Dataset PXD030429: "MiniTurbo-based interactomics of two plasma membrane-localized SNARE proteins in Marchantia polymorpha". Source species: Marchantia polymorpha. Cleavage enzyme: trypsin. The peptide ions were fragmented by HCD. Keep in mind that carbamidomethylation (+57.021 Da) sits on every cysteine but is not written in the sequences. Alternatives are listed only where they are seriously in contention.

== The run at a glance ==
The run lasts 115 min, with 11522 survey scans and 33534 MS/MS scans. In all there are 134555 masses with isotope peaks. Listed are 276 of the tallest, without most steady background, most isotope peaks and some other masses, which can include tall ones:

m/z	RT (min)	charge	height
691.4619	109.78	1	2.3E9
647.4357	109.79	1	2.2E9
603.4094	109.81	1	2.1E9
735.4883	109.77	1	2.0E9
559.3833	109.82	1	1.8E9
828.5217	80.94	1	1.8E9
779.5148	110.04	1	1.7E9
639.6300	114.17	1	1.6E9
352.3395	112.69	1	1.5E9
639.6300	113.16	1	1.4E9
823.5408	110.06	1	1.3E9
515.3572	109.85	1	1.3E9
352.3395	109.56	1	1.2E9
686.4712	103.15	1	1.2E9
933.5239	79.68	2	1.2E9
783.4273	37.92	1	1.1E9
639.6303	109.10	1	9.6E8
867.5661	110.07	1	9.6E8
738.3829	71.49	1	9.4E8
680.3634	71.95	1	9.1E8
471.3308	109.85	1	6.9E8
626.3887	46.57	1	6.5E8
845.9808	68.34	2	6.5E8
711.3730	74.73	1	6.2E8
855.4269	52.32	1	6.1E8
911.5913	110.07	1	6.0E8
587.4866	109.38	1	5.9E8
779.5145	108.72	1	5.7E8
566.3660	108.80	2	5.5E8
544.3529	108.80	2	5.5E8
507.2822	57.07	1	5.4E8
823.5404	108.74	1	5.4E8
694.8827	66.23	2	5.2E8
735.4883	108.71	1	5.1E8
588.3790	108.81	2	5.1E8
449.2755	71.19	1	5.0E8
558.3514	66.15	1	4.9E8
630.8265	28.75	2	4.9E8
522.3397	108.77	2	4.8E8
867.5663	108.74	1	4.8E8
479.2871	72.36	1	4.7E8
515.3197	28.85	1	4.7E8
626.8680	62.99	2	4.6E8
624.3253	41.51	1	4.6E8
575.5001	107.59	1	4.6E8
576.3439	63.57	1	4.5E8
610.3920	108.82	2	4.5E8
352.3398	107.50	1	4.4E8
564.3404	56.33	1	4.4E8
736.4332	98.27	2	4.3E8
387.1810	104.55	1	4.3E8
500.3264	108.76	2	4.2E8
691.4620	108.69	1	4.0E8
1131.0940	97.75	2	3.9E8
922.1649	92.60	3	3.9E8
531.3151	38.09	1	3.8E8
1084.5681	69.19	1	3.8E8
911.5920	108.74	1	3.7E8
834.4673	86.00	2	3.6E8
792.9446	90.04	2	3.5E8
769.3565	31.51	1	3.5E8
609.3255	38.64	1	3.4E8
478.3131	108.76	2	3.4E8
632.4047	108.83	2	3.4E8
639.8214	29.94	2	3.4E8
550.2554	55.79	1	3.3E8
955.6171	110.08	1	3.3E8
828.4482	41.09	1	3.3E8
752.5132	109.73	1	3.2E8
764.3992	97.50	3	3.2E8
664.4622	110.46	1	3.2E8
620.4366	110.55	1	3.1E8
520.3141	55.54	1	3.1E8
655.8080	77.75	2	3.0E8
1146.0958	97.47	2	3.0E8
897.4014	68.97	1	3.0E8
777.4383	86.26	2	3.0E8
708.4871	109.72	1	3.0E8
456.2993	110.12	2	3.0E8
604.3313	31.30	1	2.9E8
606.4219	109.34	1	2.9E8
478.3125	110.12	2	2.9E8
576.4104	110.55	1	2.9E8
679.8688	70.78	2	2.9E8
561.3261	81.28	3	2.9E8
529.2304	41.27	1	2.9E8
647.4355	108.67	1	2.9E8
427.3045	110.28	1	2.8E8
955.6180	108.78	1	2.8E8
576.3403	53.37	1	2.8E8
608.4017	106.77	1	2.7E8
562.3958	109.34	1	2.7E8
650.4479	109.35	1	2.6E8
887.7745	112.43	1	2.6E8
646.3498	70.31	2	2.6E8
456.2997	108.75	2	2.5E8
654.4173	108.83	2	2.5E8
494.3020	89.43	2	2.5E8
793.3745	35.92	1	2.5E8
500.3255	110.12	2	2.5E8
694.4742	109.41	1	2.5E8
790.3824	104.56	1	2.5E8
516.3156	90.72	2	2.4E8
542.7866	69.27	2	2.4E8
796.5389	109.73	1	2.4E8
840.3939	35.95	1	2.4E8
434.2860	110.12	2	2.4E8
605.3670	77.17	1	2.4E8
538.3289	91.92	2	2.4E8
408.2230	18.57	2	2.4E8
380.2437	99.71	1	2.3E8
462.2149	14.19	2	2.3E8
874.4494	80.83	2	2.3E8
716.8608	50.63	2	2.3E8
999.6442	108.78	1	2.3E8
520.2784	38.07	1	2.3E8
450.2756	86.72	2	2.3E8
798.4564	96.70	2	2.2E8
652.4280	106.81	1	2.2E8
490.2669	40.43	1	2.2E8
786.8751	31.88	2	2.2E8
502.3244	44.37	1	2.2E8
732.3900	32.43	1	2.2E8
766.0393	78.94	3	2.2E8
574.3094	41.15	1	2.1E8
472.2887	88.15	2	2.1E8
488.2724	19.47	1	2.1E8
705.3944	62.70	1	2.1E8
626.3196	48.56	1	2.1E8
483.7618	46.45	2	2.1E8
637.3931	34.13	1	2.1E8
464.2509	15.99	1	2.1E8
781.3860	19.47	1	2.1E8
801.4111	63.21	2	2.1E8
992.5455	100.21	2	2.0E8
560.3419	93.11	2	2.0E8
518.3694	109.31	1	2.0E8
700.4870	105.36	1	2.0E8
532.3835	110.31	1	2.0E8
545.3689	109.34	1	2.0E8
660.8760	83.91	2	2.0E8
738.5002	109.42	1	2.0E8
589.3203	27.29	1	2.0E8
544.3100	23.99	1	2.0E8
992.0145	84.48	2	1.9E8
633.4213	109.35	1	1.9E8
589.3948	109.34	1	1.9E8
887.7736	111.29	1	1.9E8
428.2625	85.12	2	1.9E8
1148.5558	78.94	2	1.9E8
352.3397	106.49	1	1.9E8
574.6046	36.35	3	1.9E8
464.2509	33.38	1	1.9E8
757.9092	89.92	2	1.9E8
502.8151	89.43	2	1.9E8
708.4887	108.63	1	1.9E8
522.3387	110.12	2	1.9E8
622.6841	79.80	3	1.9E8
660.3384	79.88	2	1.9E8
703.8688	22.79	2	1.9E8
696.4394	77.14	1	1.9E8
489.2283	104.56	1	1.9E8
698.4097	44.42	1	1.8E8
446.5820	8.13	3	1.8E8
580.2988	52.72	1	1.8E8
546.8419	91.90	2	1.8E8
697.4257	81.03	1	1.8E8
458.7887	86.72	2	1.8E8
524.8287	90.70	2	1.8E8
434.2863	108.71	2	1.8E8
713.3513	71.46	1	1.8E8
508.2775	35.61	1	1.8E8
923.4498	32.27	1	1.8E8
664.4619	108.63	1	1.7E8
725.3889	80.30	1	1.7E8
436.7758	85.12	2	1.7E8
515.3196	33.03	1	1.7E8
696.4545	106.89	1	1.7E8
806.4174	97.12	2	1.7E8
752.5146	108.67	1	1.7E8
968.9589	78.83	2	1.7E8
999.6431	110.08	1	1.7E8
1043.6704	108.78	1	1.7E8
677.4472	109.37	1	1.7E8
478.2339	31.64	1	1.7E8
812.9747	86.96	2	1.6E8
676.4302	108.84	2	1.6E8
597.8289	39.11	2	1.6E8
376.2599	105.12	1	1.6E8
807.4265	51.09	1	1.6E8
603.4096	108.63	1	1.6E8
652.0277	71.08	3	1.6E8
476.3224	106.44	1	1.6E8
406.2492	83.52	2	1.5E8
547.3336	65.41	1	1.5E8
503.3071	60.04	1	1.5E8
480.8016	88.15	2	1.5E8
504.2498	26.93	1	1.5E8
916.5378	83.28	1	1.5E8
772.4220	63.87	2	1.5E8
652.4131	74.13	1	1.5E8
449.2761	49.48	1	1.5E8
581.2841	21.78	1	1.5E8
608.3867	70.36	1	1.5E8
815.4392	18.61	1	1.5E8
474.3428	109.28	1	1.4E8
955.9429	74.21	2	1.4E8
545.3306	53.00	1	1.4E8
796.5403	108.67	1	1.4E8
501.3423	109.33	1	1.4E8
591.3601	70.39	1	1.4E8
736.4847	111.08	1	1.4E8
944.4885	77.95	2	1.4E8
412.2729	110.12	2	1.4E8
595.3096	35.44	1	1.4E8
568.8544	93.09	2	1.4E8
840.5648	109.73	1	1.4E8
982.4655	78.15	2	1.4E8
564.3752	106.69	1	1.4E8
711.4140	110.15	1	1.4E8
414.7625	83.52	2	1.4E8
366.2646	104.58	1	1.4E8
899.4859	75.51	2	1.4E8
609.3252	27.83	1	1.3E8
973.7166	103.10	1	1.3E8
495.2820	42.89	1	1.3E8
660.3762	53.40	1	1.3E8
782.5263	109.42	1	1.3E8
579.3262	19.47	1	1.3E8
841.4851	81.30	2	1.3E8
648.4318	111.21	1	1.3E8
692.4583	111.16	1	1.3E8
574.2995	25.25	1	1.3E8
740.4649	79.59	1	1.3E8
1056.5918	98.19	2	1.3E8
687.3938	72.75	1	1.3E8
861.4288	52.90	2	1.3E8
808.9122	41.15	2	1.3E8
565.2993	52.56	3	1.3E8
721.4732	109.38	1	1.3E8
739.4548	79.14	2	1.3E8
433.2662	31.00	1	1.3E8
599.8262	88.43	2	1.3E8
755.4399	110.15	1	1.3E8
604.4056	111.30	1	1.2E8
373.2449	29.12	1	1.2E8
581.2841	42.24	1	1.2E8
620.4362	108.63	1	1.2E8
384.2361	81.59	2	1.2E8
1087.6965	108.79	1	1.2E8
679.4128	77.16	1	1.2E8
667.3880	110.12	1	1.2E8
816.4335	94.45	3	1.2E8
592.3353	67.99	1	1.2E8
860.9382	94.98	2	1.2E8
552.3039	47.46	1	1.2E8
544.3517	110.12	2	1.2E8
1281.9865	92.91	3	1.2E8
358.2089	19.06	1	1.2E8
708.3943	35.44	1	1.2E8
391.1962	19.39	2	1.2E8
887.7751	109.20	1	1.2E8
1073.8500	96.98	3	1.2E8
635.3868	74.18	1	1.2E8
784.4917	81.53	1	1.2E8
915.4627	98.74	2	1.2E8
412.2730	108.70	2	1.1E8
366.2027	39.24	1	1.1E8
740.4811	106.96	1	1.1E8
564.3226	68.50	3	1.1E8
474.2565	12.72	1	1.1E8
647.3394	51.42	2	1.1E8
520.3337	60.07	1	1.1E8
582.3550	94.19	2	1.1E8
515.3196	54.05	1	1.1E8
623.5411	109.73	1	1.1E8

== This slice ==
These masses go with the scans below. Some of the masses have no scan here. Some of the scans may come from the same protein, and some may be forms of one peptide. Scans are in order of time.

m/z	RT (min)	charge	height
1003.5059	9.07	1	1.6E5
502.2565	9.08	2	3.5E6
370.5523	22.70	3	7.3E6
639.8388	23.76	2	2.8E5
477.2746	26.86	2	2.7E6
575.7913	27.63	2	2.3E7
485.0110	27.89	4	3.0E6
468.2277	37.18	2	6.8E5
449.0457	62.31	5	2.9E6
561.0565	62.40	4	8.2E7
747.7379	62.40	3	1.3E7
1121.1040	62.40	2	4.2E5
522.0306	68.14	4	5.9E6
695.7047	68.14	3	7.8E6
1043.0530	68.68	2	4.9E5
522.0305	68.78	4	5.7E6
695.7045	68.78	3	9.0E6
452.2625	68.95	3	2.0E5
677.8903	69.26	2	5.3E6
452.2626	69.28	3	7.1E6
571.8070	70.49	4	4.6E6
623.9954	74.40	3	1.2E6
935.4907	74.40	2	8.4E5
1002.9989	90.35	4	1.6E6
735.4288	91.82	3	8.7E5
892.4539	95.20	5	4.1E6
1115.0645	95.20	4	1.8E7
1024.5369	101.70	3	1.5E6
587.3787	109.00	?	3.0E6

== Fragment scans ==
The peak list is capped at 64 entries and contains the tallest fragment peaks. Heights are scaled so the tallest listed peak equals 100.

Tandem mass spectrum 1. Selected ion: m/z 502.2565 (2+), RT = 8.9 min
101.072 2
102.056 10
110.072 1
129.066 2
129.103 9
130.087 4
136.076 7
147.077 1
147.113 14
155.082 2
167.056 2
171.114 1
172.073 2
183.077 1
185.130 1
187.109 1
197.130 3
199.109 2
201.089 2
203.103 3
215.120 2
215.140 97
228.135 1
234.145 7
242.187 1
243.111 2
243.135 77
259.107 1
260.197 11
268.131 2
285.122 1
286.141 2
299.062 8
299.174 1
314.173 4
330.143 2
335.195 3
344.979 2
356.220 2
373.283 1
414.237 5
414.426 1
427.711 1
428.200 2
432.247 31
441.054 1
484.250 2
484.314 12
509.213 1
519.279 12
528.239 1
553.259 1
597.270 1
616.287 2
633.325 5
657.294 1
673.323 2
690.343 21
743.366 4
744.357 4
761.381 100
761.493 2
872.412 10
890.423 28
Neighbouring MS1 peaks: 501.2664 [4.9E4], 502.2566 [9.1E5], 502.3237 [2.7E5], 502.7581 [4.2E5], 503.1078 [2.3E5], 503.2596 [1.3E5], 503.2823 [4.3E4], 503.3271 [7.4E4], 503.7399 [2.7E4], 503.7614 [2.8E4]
Proposed peptides:
1. IEAGNSPTSK 0.99
From: F-ATPase gamma subunit (Mp_5g19870, A0AAF6BK76)
Marked peaks:
  147.113 y1
  234.145 y2
  335.195 y3
  432.247 y4
  519.279 y5
  633.325 y6
  690.343 y7
  761.381 y8
  890.423 y9
  243.135 b2
  314.173 b3
  129.103 y1-H2O
  130.087 y1-NH3
  414.237 y4-H2O
  673.323 y7-NH3
  743.366 y8-H2O
  744.357 y8-NH3
  872.412 y9-H2O
  215.140 a2
  101.072 internal-AG-CO
  129.066 internal-AG
  171.114 internal-PT-CO
  172.073 internal-GN
  183.077 internal-EA-H2O
  199.109 internal-PT
  201.089 internal-EA
  243.111 internal-AGN
  268.131 internal-SPT-H2O
  286.141 internal-SPT
  330.143 internal-AGNS
  102.056 imm E

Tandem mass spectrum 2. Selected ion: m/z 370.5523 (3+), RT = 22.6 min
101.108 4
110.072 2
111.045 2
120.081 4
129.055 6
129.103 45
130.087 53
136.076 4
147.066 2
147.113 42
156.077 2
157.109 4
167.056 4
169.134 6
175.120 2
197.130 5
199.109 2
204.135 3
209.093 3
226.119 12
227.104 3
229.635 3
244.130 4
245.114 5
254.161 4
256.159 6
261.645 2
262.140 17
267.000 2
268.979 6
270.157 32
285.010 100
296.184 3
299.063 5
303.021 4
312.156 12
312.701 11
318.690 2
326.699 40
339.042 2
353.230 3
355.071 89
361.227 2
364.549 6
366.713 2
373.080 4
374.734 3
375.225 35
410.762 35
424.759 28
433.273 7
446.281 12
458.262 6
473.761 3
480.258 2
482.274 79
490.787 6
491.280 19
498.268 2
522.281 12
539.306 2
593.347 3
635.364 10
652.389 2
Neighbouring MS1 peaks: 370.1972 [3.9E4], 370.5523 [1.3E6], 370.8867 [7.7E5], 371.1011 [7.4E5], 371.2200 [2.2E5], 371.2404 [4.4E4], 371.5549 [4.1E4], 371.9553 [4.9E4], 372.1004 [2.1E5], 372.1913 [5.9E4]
Proposed peptides:
1. RRPEIPVDK 0.99
From: F-ATPase gamma subunit (Mp_5g19870, A0AAF6BK76)
Marked peaks:
  147.113 y1
  262.140 y2
  458.262 y4
  229.635 y4^2
  157.109 b2^2
  539.306 b4
  270.157 b4^2
  652.389 b5
  326.699 b5^2
  375.225 b6^2
  424.759 b7^2
  482.274 b8^2
  129.103 y1-H2O
  130.087 y1-NH3
  244.130 y2-H2O
  245.114 y2-NH3
  296.184 b2-NH3
  522.281 b4-NH3
  261.645 b4-NH3^2
  635.364 b5-NH3
  366.713 b6-NH3^2
  473.761 b8-NH3^2
  364.549 parent-H2O^3
  169.134 internal-PV-CO
  197.130 internal-PV
  199.109 internal-PE-CO
  209.093 internal-PE-H2O
  227.104 internal-PE
  254.161 internal-RP
  312.156 internal-PVD
  101.108 imm K

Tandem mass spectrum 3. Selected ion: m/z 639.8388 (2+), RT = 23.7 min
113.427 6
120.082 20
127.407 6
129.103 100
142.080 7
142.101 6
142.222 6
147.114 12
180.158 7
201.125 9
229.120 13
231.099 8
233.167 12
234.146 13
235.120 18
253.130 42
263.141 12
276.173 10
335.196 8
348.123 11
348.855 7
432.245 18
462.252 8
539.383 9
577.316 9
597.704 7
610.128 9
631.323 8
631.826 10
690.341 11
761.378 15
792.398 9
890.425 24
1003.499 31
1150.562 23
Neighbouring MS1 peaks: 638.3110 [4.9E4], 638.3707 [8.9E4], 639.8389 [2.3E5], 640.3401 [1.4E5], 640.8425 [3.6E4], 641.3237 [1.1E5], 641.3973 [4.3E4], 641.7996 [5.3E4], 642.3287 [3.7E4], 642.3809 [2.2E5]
Compared with scan 1, the neutral mass is about 275.16 Da heavier. The peaks in common include that scan's y1, y2, y3, y4, y7, y8 and y9.
Proposed peptides:
1. KFIEAGNSPTSK 0.99
From: F-ATPase gamma subunit (Mp_5g19870, A0AAF6BK76)
Marked peaks:
  147.114 y1
  234.146 y2
  335.196 y3
  432.245 y4
  690.341 y7
  761.378 y8
  890.425 y9
  1003.499 y10
  1150.562 y11
  276.173 b2
  129.103 y1-H2O
  631.323 parent-NH3^2
  120.082 imm F
  631.826 parent-NH3^2 13C

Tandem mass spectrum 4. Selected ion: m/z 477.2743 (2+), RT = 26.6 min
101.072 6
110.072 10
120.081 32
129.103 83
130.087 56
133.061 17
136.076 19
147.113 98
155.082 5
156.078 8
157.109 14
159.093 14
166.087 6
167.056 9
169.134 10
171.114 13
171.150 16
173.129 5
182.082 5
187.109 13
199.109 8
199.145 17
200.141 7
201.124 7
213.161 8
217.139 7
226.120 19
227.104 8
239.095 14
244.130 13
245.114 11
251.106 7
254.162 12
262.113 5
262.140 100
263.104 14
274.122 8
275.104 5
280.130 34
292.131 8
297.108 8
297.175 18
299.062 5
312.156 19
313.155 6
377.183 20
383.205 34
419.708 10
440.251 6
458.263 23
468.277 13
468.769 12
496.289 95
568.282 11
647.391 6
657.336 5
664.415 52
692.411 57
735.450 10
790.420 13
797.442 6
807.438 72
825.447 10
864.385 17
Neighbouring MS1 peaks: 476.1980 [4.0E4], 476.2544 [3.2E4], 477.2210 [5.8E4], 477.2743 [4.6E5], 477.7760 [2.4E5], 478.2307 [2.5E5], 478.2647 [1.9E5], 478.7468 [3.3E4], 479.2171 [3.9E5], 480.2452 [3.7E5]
Relative to scan 2, the neutral mass is about 156.10 Da lighter. The peaks in common include that scan's y1, y2 and y4. Moved by the same mass, divided by the ion's charge: that scan's b4 to 383.205 (b3 here), b5 to 496.289 (b4 here), b6^2 to 297.175 (b5^2 here).
Proposed peptides:
1. RPEIPVDK 0.99
From: F-ATPase gamma subunit (Mp_5g19870, A0AAF6BK76)
Marked peaks:
  147.113 y1
  262.140 y2
  458.263 y4
  797.442 y7
  254.162 b2
  383.205 b3
  496.289 b4
  297.175 b5^2
  692.411 b6
  807.438 b7
  129.103 y1-H2O
  130.087 y1-NH3
  244.130 y2-H2O
  245.114 y2-NH3
  440.251 y4-H2O
  664.415 a6
  199.109 internal-PE-CO
  227.104 internal-PE
  312.156 internal-PVD

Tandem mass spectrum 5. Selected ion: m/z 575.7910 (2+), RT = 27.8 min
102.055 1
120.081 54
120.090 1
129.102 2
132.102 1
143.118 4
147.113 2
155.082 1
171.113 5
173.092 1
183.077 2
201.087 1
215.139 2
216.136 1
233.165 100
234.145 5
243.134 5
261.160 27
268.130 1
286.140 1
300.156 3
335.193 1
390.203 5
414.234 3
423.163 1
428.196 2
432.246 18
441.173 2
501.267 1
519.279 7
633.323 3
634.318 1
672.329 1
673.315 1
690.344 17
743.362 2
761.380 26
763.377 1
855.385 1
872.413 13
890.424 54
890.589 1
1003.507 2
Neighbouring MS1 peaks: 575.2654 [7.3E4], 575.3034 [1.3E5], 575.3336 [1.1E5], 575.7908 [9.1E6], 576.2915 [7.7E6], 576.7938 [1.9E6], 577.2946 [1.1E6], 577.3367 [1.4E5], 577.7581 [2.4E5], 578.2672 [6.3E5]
Compared with scan 3, this peptide measures about 128.10 Da lighter. Recurring here: scan 3's y1, y2, y3, y4, y7, y8, y9 and y10.
Proposed peptides:
1. FIEAGNSPTSK 0.99
From: F-ATPase gamma subunit (Mp_5g19870, A0AAF6BK76)
Marked peaks:
  147.113 y1
  234.145 y2
  335.193 y3
  432.246 y4
  519.279 y5
  633.323 y6
  690.344 y7
  761.380 y8
  890.424 y9
  1003.507 y10
  261.160 b2
  390.203 b3
  129.102 y1-H2O
  216.136 y2-H2O
  414.234 y4-H2O
  501.267 y5-H2O
  672.329 y7-H2O
  673.315 y7-NH3
  872.413 y9-H2O
  233.165 a2
  173.092 internal-EA-CO
  183.077 internal-EA-H2O
  201.087 internal-EA
  215.139 internal-IE-CO
  243.134 internal-IE
  268.130 internal-SPT-H2O
  286.140 internal-SPT
  102.055 imm E
  120.081 imm F

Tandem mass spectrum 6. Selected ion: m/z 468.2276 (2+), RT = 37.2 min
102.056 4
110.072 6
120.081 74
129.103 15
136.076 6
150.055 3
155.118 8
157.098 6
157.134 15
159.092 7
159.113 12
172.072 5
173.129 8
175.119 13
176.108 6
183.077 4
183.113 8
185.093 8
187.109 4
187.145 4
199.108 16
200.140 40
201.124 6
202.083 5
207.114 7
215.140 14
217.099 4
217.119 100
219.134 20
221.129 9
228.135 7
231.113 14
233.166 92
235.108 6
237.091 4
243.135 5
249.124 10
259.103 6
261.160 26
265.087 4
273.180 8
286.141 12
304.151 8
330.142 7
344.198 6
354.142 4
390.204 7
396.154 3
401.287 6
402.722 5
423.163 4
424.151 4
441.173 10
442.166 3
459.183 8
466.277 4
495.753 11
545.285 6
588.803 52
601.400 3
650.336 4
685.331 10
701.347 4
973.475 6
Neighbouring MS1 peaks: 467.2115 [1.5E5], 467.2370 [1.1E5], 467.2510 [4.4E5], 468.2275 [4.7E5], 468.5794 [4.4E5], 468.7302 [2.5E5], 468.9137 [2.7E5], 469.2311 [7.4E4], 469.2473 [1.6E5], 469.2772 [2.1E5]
Relative to scan 5, the neutral mass is about 215.13 Da lighter. The peaks in common include that scan's b2 and b3. Moved by the same mass: that scan's y4 to 217.119 (y2 here), y5 to 304.151 (y3 here).
Proposed peptides:
1. FIEAGNSPT 0.95
From: F-ATPase gamma subunit (Mp_5g19870, A0AAF6BK76)
Marked peaks:
  217.119 y2
  304.151 y3
  261.160 b2
  390.204 b3
  102.056 y1-H2O
  199.108 y2-H2O
  286.141 y3-H2O
  233.166 a2
  157.098 internal-SP-CO
  172.072 internal-GN
  185.093 internal-SP
  202.083 internal-NS
  215.140 internal-IE-CO
  243.135 internal-IE
  259.103 internal-GNS
  330.142 internal-AGNS
  120.081 imm F

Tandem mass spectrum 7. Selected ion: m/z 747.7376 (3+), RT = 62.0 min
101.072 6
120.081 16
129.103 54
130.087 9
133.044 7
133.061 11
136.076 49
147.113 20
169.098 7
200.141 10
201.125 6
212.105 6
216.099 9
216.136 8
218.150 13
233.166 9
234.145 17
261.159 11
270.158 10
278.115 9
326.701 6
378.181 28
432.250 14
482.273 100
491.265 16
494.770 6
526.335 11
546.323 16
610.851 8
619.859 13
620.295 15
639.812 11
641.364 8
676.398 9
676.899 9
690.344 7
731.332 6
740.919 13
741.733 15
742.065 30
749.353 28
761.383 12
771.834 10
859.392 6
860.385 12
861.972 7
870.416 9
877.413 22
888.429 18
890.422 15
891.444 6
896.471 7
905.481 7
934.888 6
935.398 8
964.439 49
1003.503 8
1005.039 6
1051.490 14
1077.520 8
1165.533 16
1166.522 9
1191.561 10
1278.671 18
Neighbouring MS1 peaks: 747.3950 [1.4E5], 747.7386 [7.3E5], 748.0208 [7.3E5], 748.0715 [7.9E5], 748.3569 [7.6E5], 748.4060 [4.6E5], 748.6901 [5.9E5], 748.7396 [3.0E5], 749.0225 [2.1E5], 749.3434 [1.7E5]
Compared with scan 3, the neutral mass is about 962.53 Da heavier. The peaks in common include scan 3's y1, y2, y4, y7, y8, y9 and y10.
Proposed peptides:
1. RRPEIPVDKFIEAGNSPTSK 0.99
From: F-ATPase gamma subunit (Mp_5g19870, A0AAF6BK76)
Marked peaks:
  147.113 y1
  234.145 y2
  432.250 y4
  690.344 y7
  761.383 y8
  890.422 y9
  1003.503 y10
  1278.671 y12
  270.158 b4^2
  326.701 b5^2
  482.273 b8^2
  546.323 b9^2
  619.859 b10^2
  676.398 b11^2
  740.919 b12^2
  861.972 b15^2
  905.481 b16^2
  129.103 y1-H2O
  130.087 y1-NH3
  216.136 y2-H2O
  610.851 b10-H2O^2
  896.471 b16-H2O^2
  741.733 parent-H2O^3
  742.065 parent-NH3^3
  233.166 internal-FI-CO
  261.159 internal-FI
  120.081 imm F
  676.899 b11^2 13C
Looks chimeric with: KIANVDCSYNLSQEELCAK, 3+, precursor 748.02. Ions: y2 218.150, y3 378.181, y4 491.265, b5 526.335, b6 641.364, y6 749.353, y7 877.413, b8 888.429, y8 964.439, b9 1051.490, b10 1165.533

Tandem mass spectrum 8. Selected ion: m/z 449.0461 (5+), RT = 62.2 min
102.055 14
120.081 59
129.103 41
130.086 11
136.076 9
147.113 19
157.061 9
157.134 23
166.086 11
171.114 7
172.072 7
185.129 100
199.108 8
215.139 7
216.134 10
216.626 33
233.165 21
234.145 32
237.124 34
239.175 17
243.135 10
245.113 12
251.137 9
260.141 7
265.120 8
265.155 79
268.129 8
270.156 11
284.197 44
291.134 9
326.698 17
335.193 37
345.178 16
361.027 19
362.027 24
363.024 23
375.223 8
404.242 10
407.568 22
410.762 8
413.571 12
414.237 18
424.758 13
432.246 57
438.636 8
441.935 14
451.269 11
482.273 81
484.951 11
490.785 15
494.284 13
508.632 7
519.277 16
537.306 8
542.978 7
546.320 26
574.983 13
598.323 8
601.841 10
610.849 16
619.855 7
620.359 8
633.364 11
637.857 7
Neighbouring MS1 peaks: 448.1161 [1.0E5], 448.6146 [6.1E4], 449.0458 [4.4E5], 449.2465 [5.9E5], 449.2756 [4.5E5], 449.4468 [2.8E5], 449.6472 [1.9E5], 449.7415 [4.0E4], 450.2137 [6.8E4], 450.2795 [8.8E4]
The same neutral mass as scan 7, in a different charge state and at about the same time. Shared peaks include scan 7's b4^2, b5^2, b8^2, b9^2, b10^2, y1, y2 and y4.
Proposed peptides:
1. RRPEIPVDKFIEAGNSPTSK 0.99
From: F-ATPase gamma subunit (Mp_5g19870, A0AAF6BK76)
Marked peaks:
  147.113 y1
  234.145 y2
  335.193 y3
  432.246 y4
  216.626 y4^2
  519.277 y5
  260.141 y5^2
  270.156 b4^2
  326.698 b5^2
  375.223 b6^2
  424.758 b7^2
  482.273 b8^2
  546.320 b9^2
  619.855 b10^2
  413.571 b10^3
  451.269 b11^3
  494.284 b12^3
  574.983 b15^3
  129.103 y1-H2O
  130.086 y1-NH3
  216.134 y2-H2O
  414.237 y4-H2O
  251.137 y5-H2O^2
  610.849 b10-H2O^2
  171.114 internal-PT-CO
  172.072 internal-GN
  199.108 internal-PT
  215.139 internal-EI-CO
  243.135 internal-EI
  102.055 imm E
  120.081 imm F
  620.359 b10^2 13C

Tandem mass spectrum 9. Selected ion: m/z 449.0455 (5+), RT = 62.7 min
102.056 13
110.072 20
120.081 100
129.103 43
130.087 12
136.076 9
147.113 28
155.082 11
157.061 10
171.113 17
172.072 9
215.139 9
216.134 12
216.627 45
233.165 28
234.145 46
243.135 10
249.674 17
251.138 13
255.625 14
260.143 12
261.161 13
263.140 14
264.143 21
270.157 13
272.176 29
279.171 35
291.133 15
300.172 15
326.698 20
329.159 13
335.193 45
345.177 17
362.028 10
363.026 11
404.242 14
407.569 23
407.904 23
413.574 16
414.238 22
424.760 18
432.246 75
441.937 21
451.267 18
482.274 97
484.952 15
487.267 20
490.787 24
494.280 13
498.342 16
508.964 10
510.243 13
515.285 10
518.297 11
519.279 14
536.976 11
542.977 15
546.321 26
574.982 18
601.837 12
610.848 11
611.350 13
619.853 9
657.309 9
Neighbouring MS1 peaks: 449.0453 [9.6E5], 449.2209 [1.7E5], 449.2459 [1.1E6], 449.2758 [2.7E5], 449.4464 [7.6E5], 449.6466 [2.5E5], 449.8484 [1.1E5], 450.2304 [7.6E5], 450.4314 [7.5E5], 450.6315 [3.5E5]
The same neutral mass as scan 7, in a different charge state. The peaks in common include scan 7's b4^2, b5^2, b8^2, b9^2, b10^2, y1, y2 and y4.
Proposed peptides:
1. RRPEIPVDKFIEAGNSPTSK 0.99
From: F-ATPase gamma subunit (Mp_5g19870, A0AAF6BK76)
Marked peaks:
  147.113 y1
  234.145 y2
  335.193 y3
  432.246 y4
  216.627 y4^2
  519.279 y5
  260.143 y5^2
  270.157 b4^2
  326.698 b5^2
  424.760 b7^2
  482.274 b8^2
  546.321 b9^2
  619.853 b10^2
  413.574 b10^3
  451.267 b11^3
  494.280 b12^3
  574.982 b15^3
  129.103 y1-H2O
  130.087 y1-NH3
  216.134 y2-H2O
  414.238 y4-H2O
  251.138 y5-H2O^2
  610.848 b10-H2O^2
  172.072 internal-GN
  215.139 internal-EI-CO
  233.165 internal-FI-CO
  243.135 internal-EI
  261.161 internal-FI
  518.297 internal-KFIE
  102.056 imm E
  120.081 imm F
  611.350 b10-H2O^2 13C

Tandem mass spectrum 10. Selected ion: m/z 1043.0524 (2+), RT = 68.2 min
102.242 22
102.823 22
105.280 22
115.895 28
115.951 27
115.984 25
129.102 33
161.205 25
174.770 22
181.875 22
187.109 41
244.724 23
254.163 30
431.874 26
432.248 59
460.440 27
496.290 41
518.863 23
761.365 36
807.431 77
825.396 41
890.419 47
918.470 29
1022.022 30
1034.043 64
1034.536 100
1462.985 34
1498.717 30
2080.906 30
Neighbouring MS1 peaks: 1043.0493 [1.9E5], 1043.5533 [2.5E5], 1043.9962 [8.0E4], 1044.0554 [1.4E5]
Against scan 7, the neutral mass is about 156.10 Da lighter. Recurring here: scan 7's y4, y8 and y9.
Proposed peptides:
1. RPEIPVDKFIEAGNSPTSK 0.90
From: F-ATPase gamma subunit (Mp_5g19870, A0AAF6BK76)
Marked peaks:
  432.248 y4
  761.365 y8
  890.419 y9
  254.163 b2
  496.290 b4
  807.431 b7
  129.102 y1-H2O
  1034.043 parent-H2O^2
  1034.536 parent-NH3^2

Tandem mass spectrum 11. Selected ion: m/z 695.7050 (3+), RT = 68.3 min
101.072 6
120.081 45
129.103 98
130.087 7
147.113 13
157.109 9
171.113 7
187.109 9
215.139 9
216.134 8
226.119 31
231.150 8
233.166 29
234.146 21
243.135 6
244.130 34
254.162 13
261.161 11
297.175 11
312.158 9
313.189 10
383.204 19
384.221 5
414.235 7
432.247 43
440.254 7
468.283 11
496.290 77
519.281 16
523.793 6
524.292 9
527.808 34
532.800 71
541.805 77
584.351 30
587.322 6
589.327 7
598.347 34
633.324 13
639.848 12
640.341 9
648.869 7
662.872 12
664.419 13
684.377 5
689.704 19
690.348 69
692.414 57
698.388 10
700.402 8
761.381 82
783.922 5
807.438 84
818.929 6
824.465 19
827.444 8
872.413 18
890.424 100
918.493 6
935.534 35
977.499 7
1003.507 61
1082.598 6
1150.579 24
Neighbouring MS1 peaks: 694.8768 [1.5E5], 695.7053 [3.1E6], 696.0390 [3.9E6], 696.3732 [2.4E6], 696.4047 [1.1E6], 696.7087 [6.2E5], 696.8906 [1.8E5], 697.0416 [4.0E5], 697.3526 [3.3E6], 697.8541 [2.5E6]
The same neutral mass as scan 10, in a different charge state and at about the same time. The peaks in common include that scan's b2, b4, b7, y4, y8 and y9.
Proposed peptides:
1. RPEIPVDKFIEAGNSPTSK 0.99
From: F-ATPase gamma subunit (Mp_5g19870, A0AAF6BK76)
Marked peaks:
  147.113 y1
  234.146 y2
  432.247 y4
  519.281 y5
  633.324 y6
  690.348 y7
  761.381 y8
  890.424 y9
  1003.507 y10
  1150.579 y11
  254.162 b2
  383.204 b3
  496.290 b4
  297.175 b5^2
  692.414 b6
  807.438 b7
  935.534 b8
  1082.598 b9
  541.805 b9^2
  598.347 b10^2
  662.872 b11^2
  698.388 b12^2
  783.922 b14^2
  827.444 b15^2
  129.103 y1-H2O
  130.087 y1-NH3
  216.134 y2-H2O
  414.235 y4-H2O
  872.413 y9-H2O
  532.800 b9-H2O^2
  818.929 b15-NH3^2
  664.419 a6
  689.704 parent-H2O^3
  215.139 internal-EI-CO
  233.166 internal-FI-CO
  243.135 internal-EI
  244.130 internal-DK
  261.161 internal-FI
  312.158 internal-PVD
  440.254 internal-PVDK
  587.322 internal-PVDKF
  700.402 internal-PVDKFI
  120.081 imm F

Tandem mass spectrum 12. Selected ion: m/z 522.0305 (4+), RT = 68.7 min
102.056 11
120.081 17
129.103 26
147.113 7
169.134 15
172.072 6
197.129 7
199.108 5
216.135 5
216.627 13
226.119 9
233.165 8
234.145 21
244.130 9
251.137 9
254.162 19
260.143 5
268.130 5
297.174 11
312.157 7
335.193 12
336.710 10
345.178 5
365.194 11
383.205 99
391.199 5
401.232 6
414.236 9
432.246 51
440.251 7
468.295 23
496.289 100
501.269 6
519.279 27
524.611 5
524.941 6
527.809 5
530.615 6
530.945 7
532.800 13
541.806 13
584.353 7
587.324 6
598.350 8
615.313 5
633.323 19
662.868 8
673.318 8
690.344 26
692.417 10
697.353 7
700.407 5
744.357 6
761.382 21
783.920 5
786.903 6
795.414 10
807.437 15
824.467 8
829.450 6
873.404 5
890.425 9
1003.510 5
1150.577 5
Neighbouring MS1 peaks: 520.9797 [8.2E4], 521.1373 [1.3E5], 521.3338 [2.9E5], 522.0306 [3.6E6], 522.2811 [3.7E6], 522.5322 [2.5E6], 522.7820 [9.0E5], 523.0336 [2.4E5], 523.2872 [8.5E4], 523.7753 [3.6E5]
The same neutral mass as scan 11, at another charge and at about the same time. Shared peaks include scan 11's y4, y5, y6, y7, y8, y9, y10 and y11.
Proposed peptides:
1. RPEIPVDKFIEAGNSPTSK 0.99
From: F-ATPase gamma subunit (Mp_5g19870, A0AAF6BK76)
Marked peaks:
  147.113 y1
  234.145 y2
  335.193 y3
  432.246 y4
  216.627 y4^2
  519.279 y5
  260.143 y5^2
  633.323 y6
  690.344 y7
  761.382 y8
  890.425 y9
  1003.510 y10
  1150.577 y11
  697.353 y13^2
  795.414 y15^2
  530.615 y15^3
  254.162 b2
  383.205 b3
  496.289 b4
  297.174 b5^2
  692.417 b6
  807.437 b7
  541.806 b9^2
  598.350 b10^2
  662.868 b11^2
  783.920 b14^2
  129.103 y1-H2O
  216.135 y2-H2O
  414.236 y4-H2O
  501.269 y5-H2O
  251.137 y5-H2O^2
  615.313 y6-H2O
  673.318 y7-NH3
  744.357 y8-NH3
  873.404 y9-NH3
  786.903 y15-NH3^2
  365.194 b3-H2O
  532.800 b9-H2O^2
  468.295 a4
  169.134 internal-PV-CO
  172.072 internal-GN
  197.129 internal-PV
  199.108 internal-PT
  244.130 internal-DK
  312.157 internal-PVD
  391.199 internal-DKF
  440.251 internal-PVDK
  587.324 internal-PVDKF
  700.407 internal-PVDKFI
  102.056 imm E
  120.081 imm F
  530.945 y15^3 13C

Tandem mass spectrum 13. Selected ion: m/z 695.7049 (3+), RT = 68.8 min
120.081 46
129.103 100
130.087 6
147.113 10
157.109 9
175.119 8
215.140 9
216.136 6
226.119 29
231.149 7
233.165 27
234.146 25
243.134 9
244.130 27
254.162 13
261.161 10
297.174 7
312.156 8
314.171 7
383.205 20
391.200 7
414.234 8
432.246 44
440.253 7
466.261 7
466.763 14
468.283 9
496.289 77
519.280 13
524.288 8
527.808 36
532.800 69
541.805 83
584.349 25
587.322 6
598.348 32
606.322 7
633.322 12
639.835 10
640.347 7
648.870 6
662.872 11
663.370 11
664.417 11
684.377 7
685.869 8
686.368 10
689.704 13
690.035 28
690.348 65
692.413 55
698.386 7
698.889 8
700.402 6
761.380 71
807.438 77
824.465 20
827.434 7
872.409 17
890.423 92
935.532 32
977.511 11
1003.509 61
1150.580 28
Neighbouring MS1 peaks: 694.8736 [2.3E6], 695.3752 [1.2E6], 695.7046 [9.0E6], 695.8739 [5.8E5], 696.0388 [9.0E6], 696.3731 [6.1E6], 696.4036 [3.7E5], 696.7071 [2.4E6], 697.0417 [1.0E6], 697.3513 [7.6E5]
Same neutral mass as scan 12, in a different charge state and at about the same time. Recurring here: that scan's y4, y5, y6, y7, y8, y9, y10 and y11.
Proposed peptides:
1. RPEIPVDKFIEAGNSPTSK 0.99
From: F-ATPase gamma subunit (Mp_5g19870, A0AAF6BK76)
Marked peaks:
  147.113 y1
  234.146 y2
  432.246 y4
  519.280 y5
  633.322 y6
  690.348 y7
  761.380 y8
  890.423 y9
  1003.509 y10
  1150.580 y11
  639.835 y12^2
  254.162 b2
  383.205 b3
  496.289 b4
  297.174 b5^2
  692.413 b6
  807.438 b7
  935.532 b8
  541.805 b9^2
  598.348 b10^2
  662.872 b11^2
  698.386 b12^2
  827.434 b15^2
  129.103 y1-H2O
  130.087 y1-NH3
  216.136 y2-H2O
  414.234 y4-H2O
  872.409 y9-H2O
  532.800 b9-H2O^2
  664.417 a6
  689.704 parent-H2O^3
  690.035 parent-NH3^3
  215.140 internal-EI-CO
  233.165 internal-FI-CO
  243.134 internal-EI
  244.130 internal-DK
  261.161 internal-FI
  312.156 internal-PVD
  314.171 internal-IEA
  391.200 internal-DKF
  440.253 internal-PVDK
  587.322 internal-PVDKF
  700.402 internal-PVDKFI
  120.081 imm F
  663.370 b11^2 13C
  698.889 b12^2 13C

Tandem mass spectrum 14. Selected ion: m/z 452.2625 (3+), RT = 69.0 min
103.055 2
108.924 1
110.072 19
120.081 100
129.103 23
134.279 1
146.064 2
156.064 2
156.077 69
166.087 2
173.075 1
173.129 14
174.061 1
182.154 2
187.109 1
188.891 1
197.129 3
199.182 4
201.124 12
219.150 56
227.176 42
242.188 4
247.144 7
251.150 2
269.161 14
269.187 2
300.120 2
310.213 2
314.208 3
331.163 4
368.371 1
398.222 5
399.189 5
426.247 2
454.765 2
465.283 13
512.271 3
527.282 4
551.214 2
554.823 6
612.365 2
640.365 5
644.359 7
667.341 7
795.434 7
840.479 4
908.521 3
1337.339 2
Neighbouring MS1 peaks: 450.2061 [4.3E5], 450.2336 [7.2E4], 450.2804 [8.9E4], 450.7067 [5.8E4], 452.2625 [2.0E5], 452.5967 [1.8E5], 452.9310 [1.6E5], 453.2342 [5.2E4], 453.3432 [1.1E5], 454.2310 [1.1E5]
Proposed peptides:
1. FVSLIKSDPVIH 0.99
From: F-ATPase gamma subunit (Mp_5g19870, A0AAF6BK76)
Marked peaks:
  156.077 y1
  269.161 y2
  465.283 y4
  667.341 y6
  795.434 y7
  398.222 y7^2
  908.521 y8
  454.765 y8^2
  554.823 y10^2
  247.144 b2
  251.150 y2-H2O
  219.150 a2
  173.129 internal-SL-CO
  187.109 internal-VS
  197.129 internal-PV
  199.182 internal-LI-CO
  201.124 internal-SL
  227.176 internal-LI
  242.188 internal-IK
  300.120 internal-SDP
  310.213 internal-PVI
  314.208 internal-SLI
  331.163 internal-KSD
  399.189 internal-SDPV
  110.072 imm H
  120.081 imm F

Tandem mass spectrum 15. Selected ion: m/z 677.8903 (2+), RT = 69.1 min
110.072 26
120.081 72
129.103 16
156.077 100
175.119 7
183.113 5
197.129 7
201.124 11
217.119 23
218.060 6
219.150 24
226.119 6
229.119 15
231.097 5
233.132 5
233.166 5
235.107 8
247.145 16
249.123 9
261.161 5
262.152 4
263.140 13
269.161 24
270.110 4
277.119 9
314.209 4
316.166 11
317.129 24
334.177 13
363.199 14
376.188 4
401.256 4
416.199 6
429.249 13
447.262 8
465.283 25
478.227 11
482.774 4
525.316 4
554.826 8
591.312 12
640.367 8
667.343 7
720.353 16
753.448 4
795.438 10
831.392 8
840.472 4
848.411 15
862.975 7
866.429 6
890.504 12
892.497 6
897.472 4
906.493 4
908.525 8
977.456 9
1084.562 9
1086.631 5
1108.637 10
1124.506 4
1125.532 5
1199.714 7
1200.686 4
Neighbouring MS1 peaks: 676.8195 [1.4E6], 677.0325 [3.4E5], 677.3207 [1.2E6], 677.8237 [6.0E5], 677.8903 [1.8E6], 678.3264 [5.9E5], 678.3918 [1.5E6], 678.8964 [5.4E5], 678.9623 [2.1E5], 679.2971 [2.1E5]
Same neutral mass as scan 14, at another charge and at about the same time. The peaks in common include that scan's b2, y1, y2, y4, y6, y7, y8 and y10^2.
Proposed peptides:
1. FVSLIKSDPVIH 0.99
From: F-ATPase gamma subunit (Mp_5g19870, A0AAF6BK76)
Marked peaks:
  156.077 y1
  269.161 y2
  465.283 y4
  667.343 y6
  795.438 y7
  908.525 y8
  1108.637 y10
  554.826 y10^2
  247.145 b2
  334.177 b3
  447.262 b4
  890.504 b8
  1086.631 b10
  1199.714 b11
  316.166 b3-H2O
  429.249 b4-H2O
  219.150 a2
  183.113 internal-SL-H2O
  197.129 internal-PV
  201.124 internal-SL
  314.209 internal-SLI
  110.072 imm H
  120.081 imm F

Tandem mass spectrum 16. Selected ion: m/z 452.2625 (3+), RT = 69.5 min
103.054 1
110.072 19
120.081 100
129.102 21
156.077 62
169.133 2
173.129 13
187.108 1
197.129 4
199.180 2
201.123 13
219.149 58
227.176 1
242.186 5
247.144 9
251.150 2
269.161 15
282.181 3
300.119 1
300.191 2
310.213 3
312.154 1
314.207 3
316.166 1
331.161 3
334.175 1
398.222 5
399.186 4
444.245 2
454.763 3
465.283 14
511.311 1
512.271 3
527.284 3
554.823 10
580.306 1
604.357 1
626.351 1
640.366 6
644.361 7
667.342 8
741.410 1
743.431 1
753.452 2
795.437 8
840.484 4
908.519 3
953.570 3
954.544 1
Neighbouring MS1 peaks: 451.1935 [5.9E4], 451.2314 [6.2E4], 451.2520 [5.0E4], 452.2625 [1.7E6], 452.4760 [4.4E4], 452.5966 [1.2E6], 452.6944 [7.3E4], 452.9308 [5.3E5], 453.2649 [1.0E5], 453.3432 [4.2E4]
Same precursor as scan 14. Recurring here: scan 14's y2, y4, y6, y7, y7^2, y8, y8^2 and y10^2.
Proposed peptides:
1. FVSLIKSDPVIH 0.99
From: F-ATPase gamma subunit (Mp_5g19870, A0AAF6BK76)
Marked peaks:
  156.077 y1
  269.161 y2
  465.283 y4
  580.306 y5
  667.342 y6
  795.437 y7
  398.222 y7^2
  908.519 y8
  454.763 y8^2
  511.311 y9^2
  554.823 y10^2
  604.357 y11^2
  247.144 b2
  334.175 b3
  251.150 y2-H2O
  316.166 b3-H2O
  219.149 a2
  169.133 internal-PV-CO
  173.129 internal-SL-CO
  187.108 internal-VS
  197.129 internal-PV
  199.180 internal-LI-CO
  201.123 internal-SL
  227.176 internal-LI
  242.186 internal-IK
  282.181 internal-VSL-H2O
  300.119 internal-SDP
  300.191 internal-VSL
  310.213 internal-PVI
  312.154 internal-DPV
  314.207 internal-SLI
  331.161 internal-KSD
  399.186 internal-SDPV
  444.245 internal-IKSD
  110.072 imm H
  120.081 imm F

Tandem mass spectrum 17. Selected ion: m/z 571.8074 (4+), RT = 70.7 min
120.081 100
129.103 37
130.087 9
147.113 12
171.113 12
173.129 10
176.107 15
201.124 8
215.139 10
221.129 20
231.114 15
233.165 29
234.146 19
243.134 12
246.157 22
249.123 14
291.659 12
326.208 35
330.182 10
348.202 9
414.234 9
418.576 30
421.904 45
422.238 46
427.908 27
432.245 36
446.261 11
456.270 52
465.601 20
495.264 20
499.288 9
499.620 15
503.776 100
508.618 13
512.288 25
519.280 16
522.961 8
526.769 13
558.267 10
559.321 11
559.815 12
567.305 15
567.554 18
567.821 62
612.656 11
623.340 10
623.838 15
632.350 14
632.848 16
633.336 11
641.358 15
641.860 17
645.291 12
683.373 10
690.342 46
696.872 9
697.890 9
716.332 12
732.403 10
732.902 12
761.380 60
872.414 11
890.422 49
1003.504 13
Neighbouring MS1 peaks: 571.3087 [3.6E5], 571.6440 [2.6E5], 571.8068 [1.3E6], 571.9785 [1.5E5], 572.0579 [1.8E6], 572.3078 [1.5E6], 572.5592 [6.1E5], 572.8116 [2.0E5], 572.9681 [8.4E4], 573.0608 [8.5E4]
Against scan 8, this peptide measures about 43.01 Da heavier. Recurring here: scan 8's y1, y2, y4 and y5. Shifted by that mass, divided by the ion's charge: scan 8's b4^2 to 291.659, b5^2 to 348.202, b7^2 to 446.261, b8^2 to 503.776, b9^2 to 567.821.
Proposed peptides:
1. [+43.0058]-RRPEIPVDKFIEAGNSPTSK 0.80
2. something unlisted 0.20
From: F-ATPase gamma subunit (Mp_5g19870, A0AAF6BK76), if the peptide is right
Marked peaks:
  147.113 y1
  234.146 y2
  432.245 y4
  519.280 y5
  690.342 y7
  761.380 y8
  890.422 y9
  1003.504 y10
  291.659 b4^2
  348.202 b5^2
  446.261 b7^2
  503.776 b8^2
  567.821 b9^2
  641.358 b10^2
  427.908 b10^3
  465.601 b11^3
  508.618 b12^3
  129.103 y1-H2O
  130.087 y1-NH3
  414.234 y4-H2O
  872.414 y9-H2O
  495.264 b8-NH3^2
  632.350 b10-H2O^2
  632.848 b10-NH3^2
  567.305 parent-H2O^4
  567.554 parent-NH3^4
  215.139 internal-EI-CO
  243.134 internal-EI
  120.081 imm F
  641.860 b10^2 13C

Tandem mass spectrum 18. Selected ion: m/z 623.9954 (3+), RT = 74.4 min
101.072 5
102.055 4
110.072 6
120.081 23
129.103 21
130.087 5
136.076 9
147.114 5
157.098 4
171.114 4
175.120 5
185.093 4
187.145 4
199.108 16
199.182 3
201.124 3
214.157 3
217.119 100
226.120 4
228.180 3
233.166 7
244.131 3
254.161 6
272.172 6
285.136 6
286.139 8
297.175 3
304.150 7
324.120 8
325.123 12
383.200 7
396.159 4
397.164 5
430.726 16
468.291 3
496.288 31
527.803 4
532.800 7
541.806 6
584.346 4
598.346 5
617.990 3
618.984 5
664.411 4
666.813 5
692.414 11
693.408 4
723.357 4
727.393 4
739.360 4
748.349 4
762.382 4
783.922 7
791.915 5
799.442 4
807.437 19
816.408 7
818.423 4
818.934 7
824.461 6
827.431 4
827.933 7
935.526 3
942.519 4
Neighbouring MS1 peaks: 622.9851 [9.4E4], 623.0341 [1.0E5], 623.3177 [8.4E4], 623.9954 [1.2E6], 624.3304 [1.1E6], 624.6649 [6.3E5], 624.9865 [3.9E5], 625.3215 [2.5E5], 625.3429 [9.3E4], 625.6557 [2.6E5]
Relative to scan 10, this peptide measures about 215.13 Da lighter. The peaks in common include that scan's b2, b4 and b7. Shifted by that mass: scan 10's y4 to 217.119 (y2 here).
Proposed peptides:
1. RPEIPVDKFIEAGNSPT 0.99
From: F-ATPase gamma subunit (Mp_5g19870, A0AAF6BK76)
Marked peaks:
  217.119 y2
  304.150 y3
  254.161 b2
  383.200 b3
  496.288 b4
  297.175 b5^2
  692.414 b6
  807.437 b7
  935.526 b8
  541.806 b9^2
  598.346 b10^2
  783.922 b14^2
  827.431 b15^2
  102.055 y1-H2O
  199.108 y2-H2O
  286.139 y3-H2O
  532.800 b9-H2O^2
  818.423 b15-H2O^2
  818.934 b15-NH3^2
  468.291 a4
  664.411 a6
  617.990 parent-H2O^3
  157.098 internal-SP-CO
  185.093 internal-SP
  244.131 internal-DK
  120.081 imm F
  827.933 b15^2 13C

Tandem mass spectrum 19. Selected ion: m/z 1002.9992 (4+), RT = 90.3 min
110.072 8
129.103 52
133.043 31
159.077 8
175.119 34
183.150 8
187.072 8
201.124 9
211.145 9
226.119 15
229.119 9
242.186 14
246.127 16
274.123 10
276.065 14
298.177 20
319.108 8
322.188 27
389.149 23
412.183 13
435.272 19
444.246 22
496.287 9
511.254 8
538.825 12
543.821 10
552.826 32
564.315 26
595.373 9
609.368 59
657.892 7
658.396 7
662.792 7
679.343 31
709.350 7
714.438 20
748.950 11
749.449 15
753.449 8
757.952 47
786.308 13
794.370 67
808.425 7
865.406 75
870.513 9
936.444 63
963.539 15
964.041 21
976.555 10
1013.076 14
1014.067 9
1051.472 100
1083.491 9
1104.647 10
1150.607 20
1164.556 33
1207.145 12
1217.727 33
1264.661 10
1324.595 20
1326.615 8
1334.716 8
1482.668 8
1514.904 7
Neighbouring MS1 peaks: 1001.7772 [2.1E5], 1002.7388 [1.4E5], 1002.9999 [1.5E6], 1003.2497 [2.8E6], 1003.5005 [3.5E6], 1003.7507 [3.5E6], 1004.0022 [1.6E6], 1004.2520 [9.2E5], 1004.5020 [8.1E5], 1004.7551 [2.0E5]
Proposed peptides:
1. IKSDPVIHTLLPLSPQGEVCDINGTCLDAADDELFR 0.98
From: F-ATPase gamma subunit (Mp_5g19870, A0AAF6BK76)
Marked peaks:
  175.119 y1
  322.188 y2
  435.272 y3
  564.315 y4
  679.343 y5
  794.370 y6
  865.406 y7
  936.444 y8
  1051.472 y9
  1164.556 y10
  1324.595 y11
  662.792 y11^2
  1482.668 y13
  242.186 b2
  444.246 b4
  753.449 b7
  496.287 b9^2
  1104.647 b10
  552.826 b10^2
  1217.727 b11
  609.368 b11^2
  657.892 b12^2
  714.438 b13^2
  1514.904 b14
  757.952 b14^2
  870.513 b16^2
  963.539 b18^2
  1013.076 b19^2
  1150.607 b21^2
  1207.145 b22^2
  543.821 b10-H2O^2
  748.950 b14-H2O^2
  159.077 internal-GT
  183.150 internal-LP-CO
  187.072 internal-GE
  201.124 internal-LS
  211.145 internal-LP
  226.119 internal-PQ
  229.119 internal-EV
  246.127 internal-CL-CO
  274.123 internal-CL
  276.065 internal-CD
  298.177 internal-PLS
  319.108 internal-GTC
  389.149 internal-EVC
  412.183 internal-PQGE
  511.254 internal-PQGEV
  110.072 imm H
  133.043 imm C(cam)
  658.396 b12^2 13C
  749.449 b14-H2O^2 13C
  964.041 b18^2 13C

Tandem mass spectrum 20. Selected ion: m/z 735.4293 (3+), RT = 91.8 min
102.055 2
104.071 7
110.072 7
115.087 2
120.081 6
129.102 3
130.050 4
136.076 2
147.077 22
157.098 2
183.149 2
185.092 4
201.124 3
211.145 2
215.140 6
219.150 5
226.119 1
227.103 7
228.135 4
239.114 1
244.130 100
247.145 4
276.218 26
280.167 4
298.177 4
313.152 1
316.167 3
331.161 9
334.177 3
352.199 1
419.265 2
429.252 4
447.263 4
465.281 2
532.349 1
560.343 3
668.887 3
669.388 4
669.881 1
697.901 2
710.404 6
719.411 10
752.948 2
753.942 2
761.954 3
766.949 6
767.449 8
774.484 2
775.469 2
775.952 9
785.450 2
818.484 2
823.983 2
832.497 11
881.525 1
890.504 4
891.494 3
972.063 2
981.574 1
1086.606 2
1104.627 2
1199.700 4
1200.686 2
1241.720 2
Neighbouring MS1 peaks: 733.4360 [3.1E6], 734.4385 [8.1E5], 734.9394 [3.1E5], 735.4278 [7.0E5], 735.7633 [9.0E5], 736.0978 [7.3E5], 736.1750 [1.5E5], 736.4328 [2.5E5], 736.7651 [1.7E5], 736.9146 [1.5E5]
Compared with scan 15, the neutral mass is about 849.50 Da heavier. Recurring here: that scan's b2, b3, b4, b8 and b11.
Proposed peptides:
1. FVSLIKSDPVIHTLLPLSPQ 0.99
From: F-ATPase gamma subunit (Mp_5g19870, A0AAF6BK76)
Marked peaks:
  147.077 y1
  244.130 y2
  331.161 y3
  247.145 b2
  334.177 b3
  447.263 b4
  560.343 b5
  775.469 b7
  890.504 b8
  1199.700 b11
  668.887 b12^2
  719.411 b13^2
  775.952 b14^2
  832.497 b15^2
  130.050 y1-NH3
  226.119 y2-H2O
  227.103 y2-NH3
  313.152 y3-H2O
  1200.686 y11-NH3
  316.167 b3-H2O
  429.252 b4-H2O
  710.404 b13-H2O^2
  766.949 b14-H2O^2
  767.449 b14-NH3^2
  823.983 b15-NH3^2
  972.063 b18-H2O^2
  219.150 a2
  419.265 a4
  532.349 a5
  157.098 internal-SP-CO
  183.149 internal-LP-CO
  185.092 internal-SP
  201.124 internal-SL
  211.145 internal-LP
  215.140 internal-TL
  239.114 internal-HT
  280.167 internal-PLS-H2O
  298.177 internal-PLS
  352.199 internal-IHT
  465.281 internal-IHTL
  110.072 imm H
  120.081 imm F
  669.388 b12^2 13C

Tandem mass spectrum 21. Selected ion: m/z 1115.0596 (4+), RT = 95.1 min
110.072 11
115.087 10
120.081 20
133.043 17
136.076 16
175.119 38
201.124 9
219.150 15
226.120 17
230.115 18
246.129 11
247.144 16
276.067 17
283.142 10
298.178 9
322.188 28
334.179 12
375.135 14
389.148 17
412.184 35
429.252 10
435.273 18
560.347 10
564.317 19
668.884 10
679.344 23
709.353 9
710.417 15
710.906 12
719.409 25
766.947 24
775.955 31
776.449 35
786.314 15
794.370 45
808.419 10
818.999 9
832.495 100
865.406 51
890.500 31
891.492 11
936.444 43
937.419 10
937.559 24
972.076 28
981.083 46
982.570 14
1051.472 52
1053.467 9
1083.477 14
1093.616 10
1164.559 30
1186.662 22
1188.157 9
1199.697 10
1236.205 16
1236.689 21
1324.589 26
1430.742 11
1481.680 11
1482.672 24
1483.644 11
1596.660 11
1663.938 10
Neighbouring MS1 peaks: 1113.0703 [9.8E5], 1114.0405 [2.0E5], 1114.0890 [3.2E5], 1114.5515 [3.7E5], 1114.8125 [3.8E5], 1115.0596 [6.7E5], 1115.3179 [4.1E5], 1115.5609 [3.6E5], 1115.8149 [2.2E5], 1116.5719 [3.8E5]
Proposed peptides:
1. FVSLIKSDPVIHTLLPLSPQGEVCDIN[+0.9840]GTCLDAADDELFR at M+1 0.80
2. FVSLIKSDPVIHTLLPLSPQGEVCDINGTCLDAADDELFR at M+2 0.05
The extra dalton could be deamidation or an isotope peak.
From: F-ATPase gamma subunit (Mp_5g19870, A0AAF6BK76)
Marked peaks for the first candidate:
  175.119 y1
  322.188 y2
  435.273 y3
  564.317 y4
  679.344 y5
  794.370 y6
  865.406 y7
  936.444 y8
  1051.472 y9
  1164.559 y10
  1324.589 y11
  1482.672 y13
  247.144 b2
  334.179 b3
  560.347 b5
  890.500 b8
  1199.697 b11
  668.884 b12^2
  719.409 b13^2
  775.955 b14^2
  832.495 b15^2
  937.559 b17^2
  981.083 b18^2
  1186.662 b22^2
  1236.205 b23^2
  429.252 b4-H2O
  710.906 b13-NH3^2
  766.947 b14-H2O^2
  972.076 b18-H2O^2
  219.150 a2
  201.124 internal-SL
  226.120 internal-PQ
  276.067 internal-CD
  283.142 internal-PQG
  298.178 internal-PLS
  375.135 internal-VCD
  389.148 internal-EVC
  412.184 internal-PQGE
  110.072 imm H
  120.081 imm F
  133.043 imm C(cam)

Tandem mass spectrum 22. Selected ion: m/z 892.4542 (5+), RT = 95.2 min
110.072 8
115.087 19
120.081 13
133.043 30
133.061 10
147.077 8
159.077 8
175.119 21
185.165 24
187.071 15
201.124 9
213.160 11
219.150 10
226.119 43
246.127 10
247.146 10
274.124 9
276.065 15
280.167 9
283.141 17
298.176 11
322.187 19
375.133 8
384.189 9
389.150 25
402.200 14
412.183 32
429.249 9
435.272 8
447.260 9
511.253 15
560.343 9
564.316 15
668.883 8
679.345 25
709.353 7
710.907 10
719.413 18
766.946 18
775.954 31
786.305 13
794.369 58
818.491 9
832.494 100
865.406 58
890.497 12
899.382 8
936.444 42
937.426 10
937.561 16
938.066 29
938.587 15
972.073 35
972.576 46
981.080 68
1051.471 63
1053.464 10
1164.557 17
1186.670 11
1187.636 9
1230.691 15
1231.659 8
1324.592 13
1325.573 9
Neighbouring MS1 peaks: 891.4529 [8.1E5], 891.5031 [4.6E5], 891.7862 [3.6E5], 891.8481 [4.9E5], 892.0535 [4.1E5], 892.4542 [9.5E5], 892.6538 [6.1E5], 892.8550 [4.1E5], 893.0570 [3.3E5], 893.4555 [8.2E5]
Proposed peptides:
1. FVSLIKSDPVIHTLLPLSPQGEVCDINGTCLDAADDELFR at M+3 0.90
2. FVSLIKSDPVIHTLLPLSPQGEVCDIN[+0.9840]GTCLDAADDELFR at M+2 0.10
The extra dalton could be deamidation or an isotope peak.
From: F-ATPase gamma subunit (Mp_5g19870, A0AAF6BK76)
Marked peaks for the first candidate:
  175.119 y1
  322.187 y2
  435.272 y3
  564.316 y4
  679.345 y5
  794.369 y6
  865.406 y7
  936.444 y8
  1051.471 y9
  1164.557 y10
  1324.592 y11
  247.146 b2
  447.260 b4
  560.343 b5
  890.497 b8
  668.883 b12^2
  719.413 b13^2
  775.954 b14^2
  832.494 b15^2
  937.561 b17^2
  981.080 b18^2
  1186.670 b22^2
  429.249 b4-H2O
  766.946 b14-H2O^2
  972.073 b18-H2O^2
  972.576 b18-NH3^2
  219.150 a2
  159.077 internal-GT
  185.165 internal-VI-CO
  187.071 internal-GE
  201.124 internal-SL
  213.160 internal-VI
  226.119 internal-PQ
  246.127 internal-CL-CO
  274.124 internal-CL
  276.065 internal-CD
  280.167 internal-PLS-H2O
  283.141 internal-PQG
  298.176 internal-PLS
  375.133 internal-VCD
  389.150 internal-EVC
  412.183 internal-PQGE
  511.253 internal-PQGEV
  110.072 imm H
  120.081 imm F
  133.043 imm C(cam)
  938.066 b17^2 13C

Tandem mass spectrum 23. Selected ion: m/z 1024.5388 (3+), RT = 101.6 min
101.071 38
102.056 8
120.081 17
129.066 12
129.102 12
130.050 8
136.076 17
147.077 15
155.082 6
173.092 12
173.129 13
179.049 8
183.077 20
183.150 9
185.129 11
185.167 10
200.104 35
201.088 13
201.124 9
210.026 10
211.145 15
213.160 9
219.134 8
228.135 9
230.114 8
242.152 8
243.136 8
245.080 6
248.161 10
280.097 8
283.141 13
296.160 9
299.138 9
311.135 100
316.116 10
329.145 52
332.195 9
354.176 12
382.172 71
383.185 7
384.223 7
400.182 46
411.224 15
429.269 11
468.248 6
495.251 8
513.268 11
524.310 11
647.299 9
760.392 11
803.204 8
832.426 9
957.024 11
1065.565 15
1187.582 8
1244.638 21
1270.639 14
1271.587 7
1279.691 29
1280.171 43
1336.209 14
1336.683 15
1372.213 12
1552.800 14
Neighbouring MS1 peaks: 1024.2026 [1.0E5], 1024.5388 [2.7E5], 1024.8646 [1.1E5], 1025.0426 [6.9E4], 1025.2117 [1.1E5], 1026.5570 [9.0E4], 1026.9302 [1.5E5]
Proposed peptides:
1. EAQAIADELFALFVSEEVDKVELLYTK at M+1 0.90
From: F-ATPase gamma subunit (Mp_5g19870, A0AAF6BK76)
Marked peaks:
  248.161 y2
  411.224 y3
  524.310 y4
  1552.800 y13
  1065.565 y18^2
  1336.209 y23^2
  201.088 b2
  329.145 b3
  400.182 b4
  513.268 b5
  129.102 y1-H2O
  183.077 b2-H2O
  311.135 b3-H2O
  382.172 b4-H2O
  495.251 b5-H2O
  102.056 a1
  173.092 a2
  185.129 internal-AI
  200.104 internal-AQ
  316.116 internal-ADE
  332.195 internal-LFA
  384.223 internal-AQAI
  101.071 imm Q
  120.081 imm F
  136.076 imm Y

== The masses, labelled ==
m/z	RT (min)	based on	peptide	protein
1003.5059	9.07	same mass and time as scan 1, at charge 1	IEAGNSPTSK	F-ATPase gamma subunit (A0AAF6BK76)
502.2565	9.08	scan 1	IEAGNSPTSK	F-ATPase gamma subunit (A0AAF6BK76)
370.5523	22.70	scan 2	RRPEIPVDK	F-ATPase gamma subunit (A0AAF6BK76)
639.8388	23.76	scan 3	KFIEAGNSPTSK	F-ATPase gamma subunit (A0AAF6BK76)
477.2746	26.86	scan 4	RPEIPVDK	F-ATPase gamma subunit (A0AAF6BK76)
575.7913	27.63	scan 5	FIEAGNSPTSK	F-ATPase gamma subunit (A0AAF6BK76)
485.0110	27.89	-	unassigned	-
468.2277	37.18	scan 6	FIEAGNSPT	F-ATPase gamma subunit (A0AAF6BK76)
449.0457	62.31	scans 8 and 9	RRPEIPVDKFIEAGNSPTSK	F-ATPase gamma subunit (A0AAF6BK76)
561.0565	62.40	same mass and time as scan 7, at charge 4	RRPEIPVDKFIEAGNSPTSK	F-ATPase gamma subunit (A0AAF6BK76)
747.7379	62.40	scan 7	RRPEIPVDKFIEAGNSPTSK	F-ATPase gamma subunit (A0AAF6BK76)
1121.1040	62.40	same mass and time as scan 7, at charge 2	RRPEIPVDKFIEAGNSPTSK	F-ATPase gamma subunit (A0AAF6BK76)
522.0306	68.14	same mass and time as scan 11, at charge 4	RPEIPVDKFIEAGNSPTSK	F-ATPase gamma subunit (A0AAF6BK76)
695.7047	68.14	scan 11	RPEIPVDKFIEAGNSPTSK	F-ATPase gamma subunit (A0AAF6BK76)
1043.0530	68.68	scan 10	RPEIPVDKFIEAGNSPTSK	F-ATPase gamma subunit (A0AAF6BK76)
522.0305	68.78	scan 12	RPEIPVDKFIEAGNSPTSK	F-ATPase gamma subunit (A0AAF6BK76)
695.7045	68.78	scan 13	RPEIPVDKFIEAGNSPTSK	F-ATPase gamma subunit (A0AAF6BK76)
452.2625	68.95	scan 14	FVSLIKSDPVIH	F-ATPase gamma subunit (A0AAF6BK76)
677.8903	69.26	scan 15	FVSLIKSDPVIH	F-ATPase gamma subunit (A0AAF6BK76)
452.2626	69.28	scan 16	FVSLIKSDPVIH	F-ATPase gamma subunit (A0AAF6BK76)
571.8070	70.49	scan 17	[+43.0058]-RRPEIPVDKFIEAGNSPTSK (uncertain)	F-ATPase gamma subunit (A0AAF6BK76), if the peptide is right
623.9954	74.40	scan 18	RPEIPVDKFIEAGNSPT	F-ATPase gamma subunit (A0AAF6BK76)
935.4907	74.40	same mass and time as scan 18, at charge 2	RPEIPVDKFIEAGNSPT	F-ATPase gamma subunit (A0AAF6BK76)
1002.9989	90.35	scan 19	IKSDPVIHTLLPLSPQGEVCDINGTCLDAADDELFR	F-ATPase gamma subunit (A0AAF6BK76)
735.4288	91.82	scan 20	FVSLIKSDPVIHTLLPLSPQ	F-ATPase gamma subunit (A0AAF6BK76)
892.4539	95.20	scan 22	FVSLIKSDPVIHTLLPLSPQGEVCDINGTCLDAADDELFR at M+3	F-ATPase gamma subunit (A0AAF6BK76)
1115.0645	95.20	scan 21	FVSLIKSDPVIHTLLPLSPQGEVCDIN[+0.9840]GTCLDAADDELFR at M+1 (uncertain)	F-ATPase gamma subunit (A0AAF6BK76)
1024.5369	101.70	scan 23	EAQAIADELFALFVSEEVDKVELLYTK at M+1	F-ATPase gamma subunit (A0AAF6BK76)
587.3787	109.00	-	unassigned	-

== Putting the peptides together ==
- Scans 1, 2, 3, 4, 5, 6, 7, 8, 9, 10, 11, 12, 13, 14, 15, 16, 18, 19, 20, 21, 22 and 23: 14 peptides of F-ATPase gamma subunit (Mp_5g19870, A0AAF6BK76). These scans cover residues 190-276 of its 384 residues. Scan 17 may belong here too.